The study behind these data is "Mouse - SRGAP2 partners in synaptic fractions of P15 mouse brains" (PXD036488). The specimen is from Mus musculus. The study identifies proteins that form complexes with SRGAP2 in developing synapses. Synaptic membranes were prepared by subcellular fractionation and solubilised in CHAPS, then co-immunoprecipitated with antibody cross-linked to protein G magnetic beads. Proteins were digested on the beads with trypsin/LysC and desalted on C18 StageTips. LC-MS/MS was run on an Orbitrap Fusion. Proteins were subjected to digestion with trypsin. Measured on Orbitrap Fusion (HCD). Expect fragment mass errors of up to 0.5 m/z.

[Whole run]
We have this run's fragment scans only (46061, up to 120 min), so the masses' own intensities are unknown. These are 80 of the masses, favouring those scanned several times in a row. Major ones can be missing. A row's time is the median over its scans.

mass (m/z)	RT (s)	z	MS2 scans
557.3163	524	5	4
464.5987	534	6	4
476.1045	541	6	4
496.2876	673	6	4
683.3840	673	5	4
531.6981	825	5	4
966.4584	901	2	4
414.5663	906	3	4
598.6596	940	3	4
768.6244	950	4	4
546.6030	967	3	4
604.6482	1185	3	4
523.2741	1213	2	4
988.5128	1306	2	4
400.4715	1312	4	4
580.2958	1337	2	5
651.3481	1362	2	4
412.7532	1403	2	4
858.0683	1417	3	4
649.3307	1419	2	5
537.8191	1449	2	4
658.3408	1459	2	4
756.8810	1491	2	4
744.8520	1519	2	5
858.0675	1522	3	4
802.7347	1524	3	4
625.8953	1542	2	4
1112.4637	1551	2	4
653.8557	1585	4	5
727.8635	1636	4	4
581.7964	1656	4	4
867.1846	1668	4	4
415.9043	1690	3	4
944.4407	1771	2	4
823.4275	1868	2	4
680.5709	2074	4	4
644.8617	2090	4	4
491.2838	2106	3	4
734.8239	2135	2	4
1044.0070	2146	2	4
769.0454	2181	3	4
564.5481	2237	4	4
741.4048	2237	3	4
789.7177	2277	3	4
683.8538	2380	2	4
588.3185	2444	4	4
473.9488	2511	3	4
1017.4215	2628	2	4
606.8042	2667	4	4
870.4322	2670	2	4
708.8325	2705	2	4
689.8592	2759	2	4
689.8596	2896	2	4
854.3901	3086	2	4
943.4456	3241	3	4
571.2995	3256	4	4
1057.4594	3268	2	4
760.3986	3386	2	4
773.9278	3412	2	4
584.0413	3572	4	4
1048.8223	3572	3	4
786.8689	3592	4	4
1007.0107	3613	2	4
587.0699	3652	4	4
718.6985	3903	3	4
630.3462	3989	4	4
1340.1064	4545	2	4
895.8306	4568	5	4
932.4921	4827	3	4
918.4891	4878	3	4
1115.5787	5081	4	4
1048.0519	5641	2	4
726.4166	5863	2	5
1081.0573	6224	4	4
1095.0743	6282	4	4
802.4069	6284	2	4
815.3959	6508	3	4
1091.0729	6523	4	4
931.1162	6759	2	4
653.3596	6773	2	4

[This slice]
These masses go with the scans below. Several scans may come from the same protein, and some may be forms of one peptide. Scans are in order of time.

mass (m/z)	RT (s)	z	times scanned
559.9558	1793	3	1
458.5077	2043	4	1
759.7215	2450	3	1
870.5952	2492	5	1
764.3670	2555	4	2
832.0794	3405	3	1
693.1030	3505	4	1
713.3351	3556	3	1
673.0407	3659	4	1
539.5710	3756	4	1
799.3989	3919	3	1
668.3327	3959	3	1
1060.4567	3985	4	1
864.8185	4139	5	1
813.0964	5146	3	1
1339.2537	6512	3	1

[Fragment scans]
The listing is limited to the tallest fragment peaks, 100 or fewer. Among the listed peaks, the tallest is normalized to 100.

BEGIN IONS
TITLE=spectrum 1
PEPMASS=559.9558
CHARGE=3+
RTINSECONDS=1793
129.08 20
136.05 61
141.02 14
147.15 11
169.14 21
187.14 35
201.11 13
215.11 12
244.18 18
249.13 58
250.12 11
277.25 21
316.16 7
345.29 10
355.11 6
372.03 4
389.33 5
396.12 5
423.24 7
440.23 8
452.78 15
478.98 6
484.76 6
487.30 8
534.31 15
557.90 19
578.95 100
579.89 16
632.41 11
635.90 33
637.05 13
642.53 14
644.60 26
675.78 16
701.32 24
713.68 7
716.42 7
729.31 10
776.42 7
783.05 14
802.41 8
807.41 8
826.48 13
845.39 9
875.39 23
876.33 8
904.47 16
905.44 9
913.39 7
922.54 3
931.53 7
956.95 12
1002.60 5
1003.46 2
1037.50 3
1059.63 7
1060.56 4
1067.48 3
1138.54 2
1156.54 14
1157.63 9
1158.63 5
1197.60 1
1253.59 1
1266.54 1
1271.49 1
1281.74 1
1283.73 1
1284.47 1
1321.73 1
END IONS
Peptide call: LYMNPGAESELKTPK
How sure: 99%
Other contenders: -
Protein: Intermembrane lipid transfer protein VPS13C (Vps13c, Q8BX70)
Annotated peaks:
y1-H2O: 129.08
imm. Y: 136.05
y1: 147.15
y2: 244.18
a2: 249.13
b2: 277.25
y3: 345.29
y11++: 578.95
y12++: 635.90
y13++: 701.32
b7-H2O: 729.31
y14++: 783.05
y7: 802.41
y8: 931.53
y9: 1002.60
y9 13C: 1003.46
y10: 1059.63
y10 13C: 1060.56
y11: 1156.54
y11 13C: 1157.63

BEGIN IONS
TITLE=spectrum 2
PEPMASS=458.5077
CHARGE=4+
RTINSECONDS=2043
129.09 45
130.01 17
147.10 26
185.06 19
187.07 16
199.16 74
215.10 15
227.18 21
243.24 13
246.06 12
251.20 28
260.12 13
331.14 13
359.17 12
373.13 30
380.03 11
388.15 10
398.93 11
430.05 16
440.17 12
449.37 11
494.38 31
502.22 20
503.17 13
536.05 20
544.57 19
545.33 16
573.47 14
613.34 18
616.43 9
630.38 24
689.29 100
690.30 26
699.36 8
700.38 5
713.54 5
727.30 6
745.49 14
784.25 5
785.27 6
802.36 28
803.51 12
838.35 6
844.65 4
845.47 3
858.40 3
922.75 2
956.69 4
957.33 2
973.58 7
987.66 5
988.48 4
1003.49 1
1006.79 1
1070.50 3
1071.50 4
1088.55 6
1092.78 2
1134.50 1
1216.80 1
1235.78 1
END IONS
Peptide call: LHIDHEIETLQNKIK
How sure: 99%
Other contenders: -
Protein: Extracellular sulfatase Sulf-2 (Sulf2, Q8CFG0)
Annotated peaks:
y1-H2O: 129.09
y1: 147.10
y2-NH3: 243.24
b2: 251.20
y2: 260.12
b6++: 373.13
y3: 388.15
b7++: 430.05
b8++: 494.38
y4: 502.22
y14+++: 573.47
y5-NH3: 613.34
b5: 616.43
y5: 630.38
b12-H2O++: 713.54
b6-H2O: 727.30
b6: 745.49
y7: 844.65
b7: 858.40
y8: 973.58
b8: 987.66
b8 13C: 988.48
b9-H2O: 1070.50
b9: 1088.55

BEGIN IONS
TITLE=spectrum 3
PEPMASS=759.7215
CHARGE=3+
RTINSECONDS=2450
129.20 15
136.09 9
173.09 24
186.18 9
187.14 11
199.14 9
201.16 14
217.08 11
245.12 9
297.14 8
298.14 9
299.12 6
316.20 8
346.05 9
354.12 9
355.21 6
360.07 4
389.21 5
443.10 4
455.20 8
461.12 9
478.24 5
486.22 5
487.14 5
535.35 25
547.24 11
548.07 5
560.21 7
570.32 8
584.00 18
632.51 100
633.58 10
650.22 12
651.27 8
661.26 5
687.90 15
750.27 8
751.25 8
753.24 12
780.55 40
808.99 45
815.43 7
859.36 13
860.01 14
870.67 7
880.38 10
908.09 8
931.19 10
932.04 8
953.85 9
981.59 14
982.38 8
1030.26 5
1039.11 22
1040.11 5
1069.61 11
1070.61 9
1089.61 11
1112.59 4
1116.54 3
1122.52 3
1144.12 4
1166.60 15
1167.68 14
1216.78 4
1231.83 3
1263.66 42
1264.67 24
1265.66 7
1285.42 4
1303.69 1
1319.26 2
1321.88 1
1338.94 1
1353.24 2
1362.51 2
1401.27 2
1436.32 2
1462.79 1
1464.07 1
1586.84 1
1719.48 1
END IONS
Peptide call: VTDEDTGPAQPPPPSKLPGAFR
How sure: 99%
Other contenders: -
Protein: Rab-like protein 6 (Rabl6, Q5U3K5)
Annotated peaks:
a2: 173.09
b2: 201.16
b3-H2O: 298.14
b3: 316.20
y10++: 535.35
y5: 547.24
y5 13C: 548.07
b5: 560.21
y11++: 584.00
y12++: 632.51
b6: 661.26
y15++: 780.55
y16++: 808.99
b8: 815.43
y17++: 859.36
y18-H2O++: 908.09
y19++: 981.59
y20++: 1039.11
y10: 1069.61
y10 13C: 1070.61
y21++: 1089.61
y11: 1166.60
y12: 1263.66
y12 13C: 1264.67
y14: 1462.79

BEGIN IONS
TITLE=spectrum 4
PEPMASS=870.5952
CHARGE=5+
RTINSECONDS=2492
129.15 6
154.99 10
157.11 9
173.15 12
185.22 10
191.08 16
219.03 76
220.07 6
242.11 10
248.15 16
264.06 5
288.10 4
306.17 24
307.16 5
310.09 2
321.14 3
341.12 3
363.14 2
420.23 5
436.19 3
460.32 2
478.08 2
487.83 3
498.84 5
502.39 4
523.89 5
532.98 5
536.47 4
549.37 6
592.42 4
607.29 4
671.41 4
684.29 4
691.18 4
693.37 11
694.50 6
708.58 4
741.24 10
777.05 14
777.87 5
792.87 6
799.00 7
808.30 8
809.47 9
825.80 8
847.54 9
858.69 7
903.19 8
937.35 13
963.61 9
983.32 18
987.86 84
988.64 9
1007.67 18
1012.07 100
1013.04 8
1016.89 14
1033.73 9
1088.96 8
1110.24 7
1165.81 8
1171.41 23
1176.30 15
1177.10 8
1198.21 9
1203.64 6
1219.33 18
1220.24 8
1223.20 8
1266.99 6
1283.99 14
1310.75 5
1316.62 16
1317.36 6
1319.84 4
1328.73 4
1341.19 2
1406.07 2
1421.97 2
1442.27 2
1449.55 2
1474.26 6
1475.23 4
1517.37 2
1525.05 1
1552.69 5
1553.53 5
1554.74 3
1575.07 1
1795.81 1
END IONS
Peptide call: M[+15.9949]ASPPPSGPPSAAHTPFHQSPVEEKSEPQDFQEDSWGDTK
How sure: 99%
Other contenders: -
Protein: Microtubule-associated protein 1A (Map1a, Q9QYR6)
Annotated peaks:
y1-H2O: 129.15
a2: 191.08
b2: 219.03
y2: 248.15
b3-H2O: 288.10
b3: 306.17
y3: 363.14
y4: 420.23
b7: 684.29
y6: 693.37
y6 13C: 694.50
b8: 741.24
y13++: 777.05
y7: 808.30
y8: 937.35
y25+++: 983.32
y26+++: 1016.89
b22-H2O++: 1088.96
y31+++: 1171.41
y20++: 1176.30
y21++: 1219.33
y35+++ or y22++: 1283.99
y36+++: 1316.62
y25++: 1474.26
y13: 1552.69
y13 13C: 1553.53

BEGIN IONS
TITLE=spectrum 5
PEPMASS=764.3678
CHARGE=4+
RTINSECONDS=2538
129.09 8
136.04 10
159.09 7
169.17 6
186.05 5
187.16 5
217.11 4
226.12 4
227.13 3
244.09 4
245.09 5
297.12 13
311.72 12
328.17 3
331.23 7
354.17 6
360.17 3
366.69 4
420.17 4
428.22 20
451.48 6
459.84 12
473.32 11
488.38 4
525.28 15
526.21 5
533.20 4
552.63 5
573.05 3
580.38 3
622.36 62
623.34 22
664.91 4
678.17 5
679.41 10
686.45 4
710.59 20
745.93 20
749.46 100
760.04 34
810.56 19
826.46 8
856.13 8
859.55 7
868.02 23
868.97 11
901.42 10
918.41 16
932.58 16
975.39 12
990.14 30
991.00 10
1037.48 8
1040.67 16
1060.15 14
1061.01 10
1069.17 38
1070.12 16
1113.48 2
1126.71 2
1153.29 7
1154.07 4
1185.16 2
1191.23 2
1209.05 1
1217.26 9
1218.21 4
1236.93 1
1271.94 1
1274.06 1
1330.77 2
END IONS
Peptide call: M[+15.9949]GRFPVREDLSDVTDEDTGPAQPPPPSK
How sure: 98%
Other contenders: -
Protein: Rab-like protein 6 (Rabl6, Q5U3K5)
Annotated peaks:
y1-H2O: 129.09
y2-NH3: 217.11
y6++: 311.72
y3: 331.23
y4: 428.22
y9++: 459.84
y10++: 488.38
y5: 525.28
y5 13C: 526.21
y6: 622.36
y6 13C: 623.34
b12++: 710.59
b14++: 810.56
b15++: 868.02
y9-NH3: 901.42
y9: 918.41
b16++: 932.58
y10: 975.39
b17++: 990.14
b18++: 1040.67
b19-H2O++: 1060.15
b19++: 1069.17
b21++: 1153.29
b22++: 1217.26

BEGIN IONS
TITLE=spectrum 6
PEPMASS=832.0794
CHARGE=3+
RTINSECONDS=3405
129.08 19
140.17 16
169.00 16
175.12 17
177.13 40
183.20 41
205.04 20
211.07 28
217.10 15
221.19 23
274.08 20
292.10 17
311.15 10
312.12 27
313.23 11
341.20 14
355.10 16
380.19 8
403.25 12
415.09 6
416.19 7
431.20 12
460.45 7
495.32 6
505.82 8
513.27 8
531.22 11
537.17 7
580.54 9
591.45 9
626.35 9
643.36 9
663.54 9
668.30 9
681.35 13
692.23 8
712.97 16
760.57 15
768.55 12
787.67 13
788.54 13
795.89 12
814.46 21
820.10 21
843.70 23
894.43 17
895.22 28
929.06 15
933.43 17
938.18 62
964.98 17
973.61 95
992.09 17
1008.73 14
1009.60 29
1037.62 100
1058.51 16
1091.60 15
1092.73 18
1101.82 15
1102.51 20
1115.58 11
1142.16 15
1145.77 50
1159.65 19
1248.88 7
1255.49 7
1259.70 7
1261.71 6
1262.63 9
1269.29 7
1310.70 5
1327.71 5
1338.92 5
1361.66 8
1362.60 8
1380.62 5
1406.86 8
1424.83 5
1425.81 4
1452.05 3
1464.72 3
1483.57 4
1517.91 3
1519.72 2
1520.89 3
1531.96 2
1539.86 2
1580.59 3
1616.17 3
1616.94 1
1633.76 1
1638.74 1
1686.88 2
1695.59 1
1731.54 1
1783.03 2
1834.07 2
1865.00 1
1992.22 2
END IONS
Peptide call: GFSEGAASTFDYSLKDRAPFTVK
How sure: 99%
Other contenders: -
Protein: Intermembrane lipid transfer protein VPS13C (Vps13c, Q8BX70)
Annotated peaks:
y1-H2O: 129.08
a2: 177.13
b2: 205.04
b3-H2O: 274.08
b3: 292.10
b4-H2O: 403.25
b6-H2O or y9++: 531.22
y5: 591.45
y19+++: 692.23
y12++: 712.97
y15++: 894.43
y16-H2O++: 929.06
y8: 933.43
y16++: 938.18
y17++: 973.61
b19-H2O++: 992.09
y19++: 1037.62
y20++: 1102.51
y21++: 1145.77
y11: 1261.71
y12: 1424.83
y12 13C: 1425.81
y13: 1539.86
y14: 1686.88

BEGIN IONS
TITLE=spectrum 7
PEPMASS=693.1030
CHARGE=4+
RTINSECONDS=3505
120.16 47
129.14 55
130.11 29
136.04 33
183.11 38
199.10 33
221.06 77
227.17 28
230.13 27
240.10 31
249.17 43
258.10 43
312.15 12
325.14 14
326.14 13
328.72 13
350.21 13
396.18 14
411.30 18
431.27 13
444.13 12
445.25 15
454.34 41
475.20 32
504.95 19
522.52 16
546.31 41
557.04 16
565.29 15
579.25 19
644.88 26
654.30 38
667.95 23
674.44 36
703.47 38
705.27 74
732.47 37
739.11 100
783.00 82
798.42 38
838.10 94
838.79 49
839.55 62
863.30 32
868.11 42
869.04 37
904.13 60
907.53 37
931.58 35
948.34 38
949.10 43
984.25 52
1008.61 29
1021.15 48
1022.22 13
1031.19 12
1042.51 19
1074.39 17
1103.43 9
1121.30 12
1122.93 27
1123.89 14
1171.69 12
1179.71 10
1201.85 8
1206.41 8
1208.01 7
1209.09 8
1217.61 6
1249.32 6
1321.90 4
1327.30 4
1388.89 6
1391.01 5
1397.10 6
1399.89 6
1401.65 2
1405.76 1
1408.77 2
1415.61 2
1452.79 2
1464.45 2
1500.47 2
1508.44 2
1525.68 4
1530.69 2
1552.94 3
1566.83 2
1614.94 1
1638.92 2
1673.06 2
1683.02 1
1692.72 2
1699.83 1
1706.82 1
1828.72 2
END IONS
Peptide call: QEPGLGFSFELTEQQKEFQATARK
How sure: 99%
Other contenders: -
Protein: Medium-chain specific acyl-CoA dehydrogenase, mitochondrial (Acadm, P45952)
Annotated peaks:
imm. F: 120.16
y1-H2O: 129.14
a2: 230.13
b2-H2O: 240.10
b2: 258.10
y7++: 411.30
y4: 475.20
y13+++: 522.52
y5: 546.31
b6-NH3: 565.29
b12-H2O++: 644.88
b12++: 654.30
y11++: 667.95
y6: 674.44
y12++: 732.47
y13++: 783.00
b8-H2O: 798.42
y14++: 839.55
y15++: 904.13
y17++: 1021.15
b10-H2O: 1074.39
b19-H2O++: 1103.43
y19++: 1122.93
y20++: 1179.71
y10: 1206.41
y21++: 1208.01

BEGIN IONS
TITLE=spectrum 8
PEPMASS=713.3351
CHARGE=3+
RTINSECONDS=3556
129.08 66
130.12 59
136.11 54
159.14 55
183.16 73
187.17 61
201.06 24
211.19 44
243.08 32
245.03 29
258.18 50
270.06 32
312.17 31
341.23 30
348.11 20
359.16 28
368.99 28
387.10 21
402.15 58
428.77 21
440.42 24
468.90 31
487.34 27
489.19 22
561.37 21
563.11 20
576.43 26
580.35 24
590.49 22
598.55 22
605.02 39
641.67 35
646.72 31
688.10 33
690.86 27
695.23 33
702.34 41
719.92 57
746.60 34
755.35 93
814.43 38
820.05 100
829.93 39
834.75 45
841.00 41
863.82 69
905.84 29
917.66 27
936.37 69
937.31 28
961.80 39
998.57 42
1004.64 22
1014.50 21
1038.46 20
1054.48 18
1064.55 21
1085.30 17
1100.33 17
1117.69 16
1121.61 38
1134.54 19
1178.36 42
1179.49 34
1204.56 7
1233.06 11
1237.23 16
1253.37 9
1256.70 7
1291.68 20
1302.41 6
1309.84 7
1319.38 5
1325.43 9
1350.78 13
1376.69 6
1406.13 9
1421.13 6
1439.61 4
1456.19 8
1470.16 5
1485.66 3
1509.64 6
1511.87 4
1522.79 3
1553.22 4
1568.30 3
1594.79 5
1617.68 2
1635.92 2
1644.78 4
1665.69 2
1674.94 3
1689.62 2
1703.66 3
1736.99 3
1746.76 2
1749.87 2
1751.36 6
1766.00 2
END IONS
Peptide call: AADELEAFLGGGAPGSRHPGGGD
How sure: 99%
Other contenders: -
Protein: Rab-like protein 6 (Rabl6, Q5U3K5)
Annotated peaks:
b3: 258.18
y7++: 348.11
a4: 359.16
b4: 387.10
y5: 402.15
y10++: 468.90
y13++: 561.37
y15++: 646.72
y7: 695.23
y16++: 719.92
y17++: 755.35
y18++: 820.05
b19++: 917.66
y10: 936.37
y10 13C: 937.31
y21++: 998.57
y12: 1064.55
y13: 1121.61
y14: 1178.36
y14 13C: 1179.49
y15: 1291.68
y17: 1509.64
b18: 1736.99

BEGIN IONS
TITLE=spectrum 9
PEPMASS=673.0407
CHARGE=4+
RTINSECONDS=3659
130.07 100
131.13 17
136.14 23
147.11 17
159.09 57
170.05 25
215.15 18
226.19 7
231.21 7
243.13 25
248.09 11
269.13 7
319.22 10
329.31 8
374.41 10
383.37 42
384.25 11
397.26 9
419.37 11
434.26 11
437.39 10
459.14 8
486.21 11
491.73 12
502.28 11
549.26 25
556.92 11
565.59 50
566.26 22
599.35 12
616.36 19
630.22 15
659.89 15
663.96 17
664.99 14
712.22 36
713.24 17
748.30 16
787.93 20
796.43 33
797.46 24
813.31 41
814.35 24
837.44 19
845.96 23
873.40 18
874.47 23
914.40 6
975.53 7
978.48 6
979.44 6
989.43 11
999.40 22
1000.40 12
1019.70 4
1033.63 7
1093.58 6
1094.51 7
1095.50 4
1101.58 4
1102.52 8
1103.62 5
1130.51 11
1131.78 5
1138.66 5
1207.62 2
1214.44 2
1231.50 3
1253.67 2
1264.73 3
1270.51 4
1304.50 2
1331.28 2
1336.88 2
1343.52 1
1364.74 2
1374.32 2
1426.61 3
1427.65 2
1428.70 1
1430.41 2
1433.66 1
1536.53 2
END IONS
Peptide call: EEGGENRDQAQEDAQEIADTPSGDK
How sure: 90%
Other contenders: -
Protein: Annexin (Anxa6, F8WIT2)
Annotated peaks:
b2++ or y1-NH3: 130.07
y1: 147.11
a2: 231.21
y3: 319.22
y5-NH3: 486.21
b5: 502.28
y12++ or b6: 616.36
y12: 1231.50
b12: 1343.52

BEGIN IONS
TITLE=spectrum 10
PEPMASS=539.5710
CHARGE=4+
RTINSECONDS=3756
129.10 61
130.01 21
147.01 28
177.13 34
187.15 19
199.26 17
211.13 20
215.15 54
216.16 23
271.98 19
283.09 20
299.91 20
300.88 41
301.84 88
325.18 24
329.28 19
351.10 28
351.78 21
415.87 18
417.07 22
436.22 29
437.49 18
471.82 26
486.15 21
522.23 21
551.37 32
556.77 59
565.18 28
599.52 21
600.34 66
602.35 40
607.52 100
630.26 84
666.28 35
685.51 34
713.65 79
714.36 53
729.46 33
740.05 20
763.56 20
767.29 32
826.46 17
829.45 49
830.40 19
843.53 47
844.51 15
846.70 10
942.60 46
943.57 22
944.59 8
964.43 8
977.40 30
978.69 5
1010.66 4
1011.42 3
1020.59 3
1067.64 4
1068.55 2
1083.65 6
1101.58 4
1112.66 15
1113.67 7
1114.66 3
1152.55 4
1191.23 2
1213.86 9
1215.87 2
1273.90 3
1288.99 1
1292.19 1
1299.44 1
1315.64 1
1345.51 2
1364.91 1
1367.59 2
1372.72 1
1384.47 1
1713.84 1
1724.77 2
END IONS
Peptide call: GFLRGVVGGVTGIITKPVEGAK
How sure: 99%
Other contenders: -
Protein: Intermembrane lipid transfer protein VPS13C (Vps13c, Q8BX70)
Annotated peaks:
y1-H2O: 129.10
y1: 147.01
a2: 177.13
b2-H2O: 187.15
y6++: 300.88
b10++ or y9++: 471.82
b11++: 522.23
y11++: 556.77
y6: 600.34
a6: 602.35
y12++ or b13++: 607.52
b6: 630.26
y14++: 685.51
b15++ or y15++: 714.36
b7: 729.46
y16++: 763.56
b9-NH3: 826.46
y8: 829.45
y8 13C: 830.40
b9: 843.53
b9 13C: 844.51
y9 or b10: 942.60
b12-NH3: 1083.65
y11: 1112.66
y11 13C: 1113.67
y12 or b13: 1213.86

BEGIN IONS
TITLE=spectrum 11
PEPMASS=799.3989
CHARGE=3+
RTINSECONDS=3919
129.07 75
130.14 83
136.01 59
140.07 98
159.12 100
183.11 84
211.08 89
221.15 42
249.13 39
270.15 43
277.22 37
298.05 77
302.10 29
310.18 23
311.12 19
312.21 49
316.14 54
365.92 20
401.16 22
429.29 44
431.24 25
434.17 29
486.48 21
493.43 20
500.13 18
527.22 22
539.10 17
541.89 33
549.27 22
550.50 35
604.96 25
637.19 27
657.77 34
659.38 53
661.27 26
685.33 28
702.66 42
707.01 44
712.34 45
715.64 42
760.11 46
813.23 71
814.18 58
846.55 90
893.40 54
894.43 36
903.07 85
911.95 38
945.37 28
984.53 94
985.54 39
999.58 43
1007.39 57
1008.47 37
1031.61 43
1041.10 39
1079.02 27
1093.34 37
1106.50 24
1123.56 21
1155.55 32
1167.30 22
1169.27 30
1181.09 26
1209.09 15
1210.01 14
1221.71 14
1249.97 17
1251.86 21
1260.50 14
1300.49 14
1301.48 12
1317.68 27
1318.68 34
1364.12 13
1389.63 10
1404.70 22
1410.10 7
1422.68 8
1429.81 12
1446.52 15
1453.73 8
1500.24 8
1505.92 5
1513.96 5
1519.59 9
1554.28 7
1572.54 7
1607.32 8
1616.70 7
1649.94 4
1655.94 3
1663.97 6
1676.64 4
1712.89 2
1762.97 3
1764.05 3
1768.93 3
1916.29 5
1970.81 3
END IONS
Peptide call: DSIIYLTADSPNVMTTFKHDK
How sure: 99%
Other contenders: -
Protein: tRNA methyltransferase 10 homolog C (Trmt10c, Q3UFY8)
Annotated peaks:
y1-H2O: 129.07
imm. Y: 136.01
b3-H2O: 298.05
b3: 316.14
a4: 401.16
b4: 429.29
y4: 527.22
y11++: 659.38
y12++: 702.66
y15++: 846.55
y16++: 903.07
y17++: 984.53
b18++: 999.58
y8: 1007.39
y8 13C: 1008.47
y18++: 1041.10
y9: 1106.50
y11: 1317.68
b13: 1389.63
y12: 1404.70
y13: 1519.59

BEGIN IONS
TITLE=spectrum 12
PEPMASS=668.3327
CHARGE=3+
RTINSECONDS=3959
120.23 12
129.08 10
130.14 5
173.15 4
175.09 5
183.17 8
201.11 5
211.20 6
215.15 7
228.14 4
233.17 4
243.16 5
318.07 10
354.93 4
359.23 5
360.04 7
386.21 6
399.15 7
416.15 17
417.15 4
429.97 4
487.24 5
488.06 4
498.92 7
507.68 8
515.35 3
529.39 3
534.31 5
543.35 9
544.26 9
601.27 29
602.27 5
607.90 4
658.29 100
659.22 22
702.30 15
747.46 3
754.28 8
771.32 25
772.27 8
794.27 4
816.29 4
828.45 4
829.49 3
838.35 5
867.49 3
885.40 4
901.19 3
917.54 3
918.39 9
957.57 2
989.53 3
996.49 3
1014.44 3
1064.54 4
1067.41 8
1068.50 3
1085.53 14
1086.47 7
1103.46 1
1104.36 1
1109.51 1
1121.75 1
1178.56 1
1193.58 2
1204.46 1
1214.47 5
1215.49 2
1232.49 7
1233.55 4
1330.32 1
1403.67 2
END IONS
Peptide call: EQKAADELEAFLGGGAPGSR
How sure: 99%
Other contenders: -
Protein: Rab-like protein 6 (Rabl6, Q5U3K5)
Annotated peaks:
y1: 175.09
y4-NH3: 399.15
y4: 416.15
y4 13C: 417.15
y5: 487.24
b9++: 507.68
b10++: 543.35
y6: 544.26
y7: 601.27
y7 13C: 602.27
y8: 658.29
y8 13C: 659.22
b13++: 702.30
b7-H2O or y9-NH3: 754.28
y9: 771.32
b16++: 794.27
b8: 885.40
y10: 918.39
y11: 989.53
b9-H2O: 996.49
b9: 1014.44
b10-H2O: 1067.41
b10-H2O 13C: 1068.50
b10: 1085.53
b10 13C: 1086.47
b11: 1232.49
b11 13C: 1233.55

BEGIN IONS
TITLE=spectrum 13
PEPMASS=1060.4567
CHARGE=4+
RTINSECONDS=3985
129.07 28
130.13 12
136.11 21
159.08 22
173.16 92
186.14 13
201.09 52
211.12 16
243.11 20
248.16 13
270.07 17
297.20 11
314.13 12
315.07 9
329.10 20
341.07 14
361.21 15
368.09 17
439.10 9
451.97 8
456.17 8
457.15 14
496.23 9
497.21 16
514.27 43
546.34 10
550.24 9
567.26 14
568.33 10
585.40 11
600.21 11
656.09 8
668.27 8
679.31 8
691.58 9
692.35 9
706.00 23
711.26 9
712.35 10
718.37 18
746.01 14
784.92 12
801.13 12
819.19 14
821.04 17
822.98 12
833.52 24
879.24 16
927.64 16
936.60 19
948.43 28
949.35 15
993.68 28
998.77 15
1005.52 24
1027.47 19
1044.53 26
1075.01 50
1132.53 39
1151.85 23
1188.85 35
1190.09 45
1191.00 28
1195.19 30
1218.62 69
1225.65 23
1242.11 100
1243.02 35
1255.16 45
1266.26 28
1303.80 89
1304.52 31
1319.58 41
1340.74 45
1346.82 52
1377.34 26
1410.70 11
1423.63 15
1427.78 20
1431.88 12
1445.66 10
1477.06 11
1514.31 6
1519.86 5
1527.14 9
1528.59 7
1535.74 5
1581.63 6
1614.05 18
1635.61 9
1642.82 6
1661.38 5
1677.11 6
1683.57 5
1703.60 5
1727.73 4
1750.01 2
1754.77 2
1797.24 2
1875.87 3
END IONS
Peptide call: SLQNAAAEVKGDAETDEEDDYDDDDDWYLDDATGKLTK isolated at M+2
How sure: 99%
Other contenders: -
Protein: Serine/threonine-protein kinase RIO1 (Riok1, Q922Q2)
Annotated peaks:
y1-H2O: 129.07
imm. Y: 136.11
imm. W: 159.08
a2: 173.16
b2: 201.09
y2: 248.16
b3: 329.10
y3: 361.21
b5-H2O: 496.23
b5-NH3: 497.21
b5: 514.27
y5: 546.34
b6-H2O: 567.26
b6: 585.40
b7: 656.09
y12++: 706.00
y7: 718.37
b16++: 801.13
y14++: 821.04
y8: 833.52
y9: 948.43
y9 13C: 949.35
y17++: 993.68
y10-NH3: 1044.53
y18++: 1075.01
y19++: 1132.53
y20++: 1190.09
y32+++: 1218.62
y35+++: 1303.80
y12: 1410.70
y26++: 1527.14
y29++: 1677.11

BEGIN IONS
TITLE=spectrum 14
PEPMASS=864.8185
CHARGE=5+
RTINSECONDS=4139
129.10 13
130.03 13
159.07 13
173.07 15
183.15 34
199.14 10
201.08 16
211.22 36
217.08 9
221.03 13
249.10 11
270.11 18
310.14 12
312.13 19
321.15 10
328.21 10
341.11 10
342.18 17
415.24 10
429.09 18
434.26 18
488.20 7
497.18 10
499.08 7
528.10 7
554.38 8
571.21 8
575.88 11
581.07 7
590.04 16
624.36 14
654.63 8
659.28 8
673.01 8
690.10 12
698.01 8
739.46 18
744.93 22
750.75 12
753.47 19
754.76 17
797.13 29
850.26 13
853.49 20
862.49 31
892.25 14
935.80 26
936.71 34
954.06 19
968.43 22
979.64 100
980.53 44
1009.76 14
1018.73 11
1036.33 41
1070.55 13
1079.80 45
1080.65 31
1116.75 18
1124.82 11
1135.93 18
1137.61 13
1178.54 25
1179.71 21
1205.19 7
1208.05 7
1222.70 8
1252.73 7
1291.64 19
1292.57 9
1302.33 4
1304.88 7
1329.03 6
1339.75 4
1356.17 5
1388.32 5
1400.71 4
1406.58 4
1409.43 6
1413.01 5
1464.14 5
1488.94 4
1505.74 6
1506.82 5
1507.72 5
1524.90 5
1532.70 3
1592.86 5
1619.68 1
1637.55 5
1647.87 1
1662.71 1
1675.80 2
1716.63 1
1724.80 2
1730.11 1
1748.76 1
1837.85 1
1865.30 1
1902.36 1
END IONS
Peptide call: EQQLHKDLWPMVSPEDTQSLSFSEESPSKETSLDISSK
How sure: 90%
Other contenders: -
Protein: Microtubule-associated protein 1A (Map1a, Q9QYR6)
Annotated peaks:
y1-H2O: 129.10
imm. W: 159.07
y2-NH3: 217.08
y3: 321.15
y4: 434.26
b8++: 497.18
b4: 499.08
y10++: 554.38
b9++: 590.04
y13++: 690.10
b19+++: 750.75
b12++: 753.47
b13++: 797.13
y8: 850.26
y16++ or b7-NH3: 862.49
y9 or y18++: 979.64
y19++: 1036.33
y20-H2O++: 1070.55
y20++: 1079.80
b19-H2O++: 1116.75
b9: 1178.54
b9 13C: 1179.71
y12: 1291.64
y12 13C: 1292.57
b11: 1406.58
b12: 1505.74
b12 13C: 1506.82
y14: 1507.72
b13: 1592.86

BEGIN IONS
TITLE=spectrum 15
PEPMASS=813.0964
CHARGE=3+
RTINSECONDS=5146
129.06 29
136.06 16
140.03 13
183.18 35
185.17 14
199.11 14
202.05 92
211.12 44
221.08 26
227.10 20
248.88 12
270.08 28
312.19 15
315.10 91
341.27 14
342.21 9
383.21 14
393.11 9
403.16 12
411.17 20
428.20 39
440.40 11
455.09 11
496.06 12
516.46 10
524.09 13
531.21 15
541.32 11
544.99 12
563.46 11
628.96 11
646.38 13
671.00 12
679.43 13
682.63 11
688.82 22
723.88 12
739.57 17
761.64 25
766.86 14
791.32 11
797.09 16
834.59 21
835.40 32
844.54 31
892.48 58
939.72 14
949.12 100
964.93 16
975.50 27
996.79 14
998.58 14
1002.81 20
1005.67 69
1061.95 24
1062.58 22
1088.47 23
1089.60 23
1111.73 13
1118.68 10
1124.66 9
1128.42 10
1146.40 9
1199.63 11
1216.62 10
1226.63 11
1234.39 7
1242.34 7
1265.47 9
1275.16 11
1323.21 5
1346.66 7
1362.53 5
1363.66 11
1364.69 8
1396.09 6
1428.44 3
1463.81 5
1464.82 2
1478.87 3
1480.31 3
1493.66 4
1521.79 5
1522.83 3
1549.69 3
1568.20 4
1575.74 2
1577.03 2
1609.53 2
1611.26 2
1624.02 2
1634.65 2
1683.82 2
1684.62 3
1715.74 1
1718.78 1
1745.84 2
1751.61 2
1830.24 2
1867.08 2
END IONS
Peptide call: SNLLILDFGTFQLNSKDQGAQK
How sure: 99%
Other contenders: -
Protein: Intermembrane lipid transfer protein VPS13C (Vps13c, Q8BX70)
Annotated peaks:
y1-H2O: 129.06
b2: 202.05
b3: 315.10
y4: 403.16
b4-NH3: 411.17
b4: 428.20
y5: 531.21
b5: 541.32
y10++: 544.99
y6: 646.38
y18+++: 671.00
y12++: 682.63
y14++: 761.64
y15++: 835.40
y16++: 892.48
y17++: 949.12
y9: 975.50
y18++: 1005.67
y19++: 1061.95
y10: 1088.47
y20++: 1118.68
b21++: 1146.40
y11: 1216.62
y12-NH3: 1346.66
y12: 1363.66
y12 13C: 1364.69
y14: 1521.79
y14 13C: 1522.83

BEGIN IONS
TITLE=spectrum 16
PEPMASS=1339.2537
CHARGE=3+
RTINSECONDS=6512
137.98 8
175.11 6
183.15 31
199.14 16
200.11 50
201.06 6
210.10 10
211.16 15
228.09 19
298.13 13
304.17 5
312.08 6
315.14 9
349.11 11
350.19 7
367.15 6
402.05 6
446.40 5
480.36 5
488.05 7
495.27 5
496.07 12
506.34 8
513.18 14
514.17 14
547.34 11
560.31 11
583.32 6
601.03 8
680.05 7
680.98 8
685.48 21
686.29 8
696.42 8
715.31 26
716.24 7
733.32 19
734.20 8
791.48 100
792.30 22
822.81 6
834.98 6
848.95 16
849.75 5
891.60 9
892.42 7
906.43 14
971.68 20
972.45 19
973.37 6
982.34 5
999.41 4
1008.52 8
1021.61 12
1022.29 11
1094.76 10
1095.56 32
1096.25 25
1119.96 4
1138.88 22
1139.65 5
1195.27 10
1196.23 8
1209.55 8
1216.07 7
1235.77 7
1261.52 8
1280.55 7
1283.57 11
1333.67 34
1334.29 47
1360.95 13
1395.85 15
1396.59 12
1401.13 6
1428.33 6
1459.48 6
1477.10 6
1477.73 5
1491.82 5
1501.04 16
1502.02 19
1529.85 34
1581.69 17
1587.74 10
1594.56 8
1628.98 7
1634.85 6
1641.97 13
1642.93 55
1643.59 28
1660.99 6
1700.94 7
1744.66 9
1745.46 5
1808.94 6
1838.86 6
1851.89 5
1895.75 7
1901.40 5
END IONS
Peptide call: QVSSESDPEGPIAAQMLSFVMDDPDFESDESDTQRR
How sure: 99%
Other contenders: -
Protein: Rab-like protein 6 (Rabl6, Q5U3K5)
Annotated peaks:
y1: 175.11
a2: 200.11
b2-H2O: 210.10
b2-NH3: 211.16
b2: 228.09
b3-NH3: 298.13
b3: 315.14
b4: 402.05
y7++: 446.40
b5-H2O: 513.18
b5-NH3: 514.17
y9++: 547.34
y4: 560.31
y11++: 685.48
b7-H2O: 715.31
b7: 733.32
b7 13C: 734.20
y13++: 791.48
y14++: 848.95
y7: 891.60
y7 13C: 892.42
y15++: 906.43
b10-NH3: 999.41
y17++: 1021.61
y19++: 1138.88
y20++: 1195.27
b13-NH3: 1280.55
p-H2O+++: 1333.67
y24++: 1395.85
y26-H2O++: 1491.82
y26++: 1501.04
y13: 1581.69

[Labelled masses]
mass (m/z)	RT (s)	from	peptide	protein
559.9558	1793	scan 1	LYMNPGAESELKTPK	Vps13c
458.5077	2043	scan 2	LHIDHEIETLQNKIK	Sulf2
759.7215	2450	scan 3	VTDEDTGPAQPPPPSKLPGAFR	Rabl6
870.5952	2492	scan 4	M[+15.9949]ASPPPSGPPSAAHTPFHQSPVEEKSEPQDFQEDSWGDTK	Map1a
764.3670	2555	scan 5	M[+15.9949]GRFPVREDLSDVTDEDTGPAQPPPPSK	Rabl6
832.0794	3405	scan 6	GFSEGAASTFDYSLKDRAPFTVK	Vps13c
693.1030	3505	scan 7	QEPGLGFSFELTEQQKEFQATARK	Acadm
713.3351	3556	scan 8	AADELEAFLGGGAPGSRHPGGGD	Rabl6
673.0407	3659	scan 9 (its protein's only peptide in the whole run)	EEGGENRDQAQEDAQEIADTPSGDK	Anxa6 (rests on one peptide)
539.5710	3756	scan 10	GFLRGVVGGVTGIITKPVEGAK	Vps13c
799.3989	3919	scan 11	DSIIYLTADSPNVMTTFKHDK	Trmt10c
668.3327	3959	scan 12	EQKAADELEAFLGGGAPGSR	Rabl6
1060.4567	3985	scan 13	SLQNAAAEVKGDAETDEEDDYDDDDDWYLDDATGKLTK isolated at M+2	Riok1
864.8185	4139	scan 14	EQQLHKDLWPMVSPEDTQSLSFSEESPSKETSLDISSK	Map1a
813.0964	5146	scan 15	SNLLILDFGTFQLNSKDQGAQK	Vps13c
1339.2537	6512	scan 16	QVSSESDPEGPIAAQMLSFVMDDPDFESDESDTQRR	Rabl6

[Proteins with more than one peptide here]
- Scans 1, 6, 10 and 15: 4 peptides of Intermembrane lipid transfer protein VPS13C (Vps13c, Q8BX70). These scans cover residues 305-319, 710-731, 2400-2422 and 3518-3539 of its 3748 residues.
- Scans 3, 5, 8, 12 and 16: 5 peptides of Rab-like protein 6 (Rabl6, Q5U3K5). These scans cover residues 548-617 and 696-721 of its 725 residues.
- Scans 4 and 14: 2 peptides of Microtubule-associated protein 1A (Map1a, Q9QYR6). These scans cover residues 989-1028 and 1165-1202 of its 2776 residues.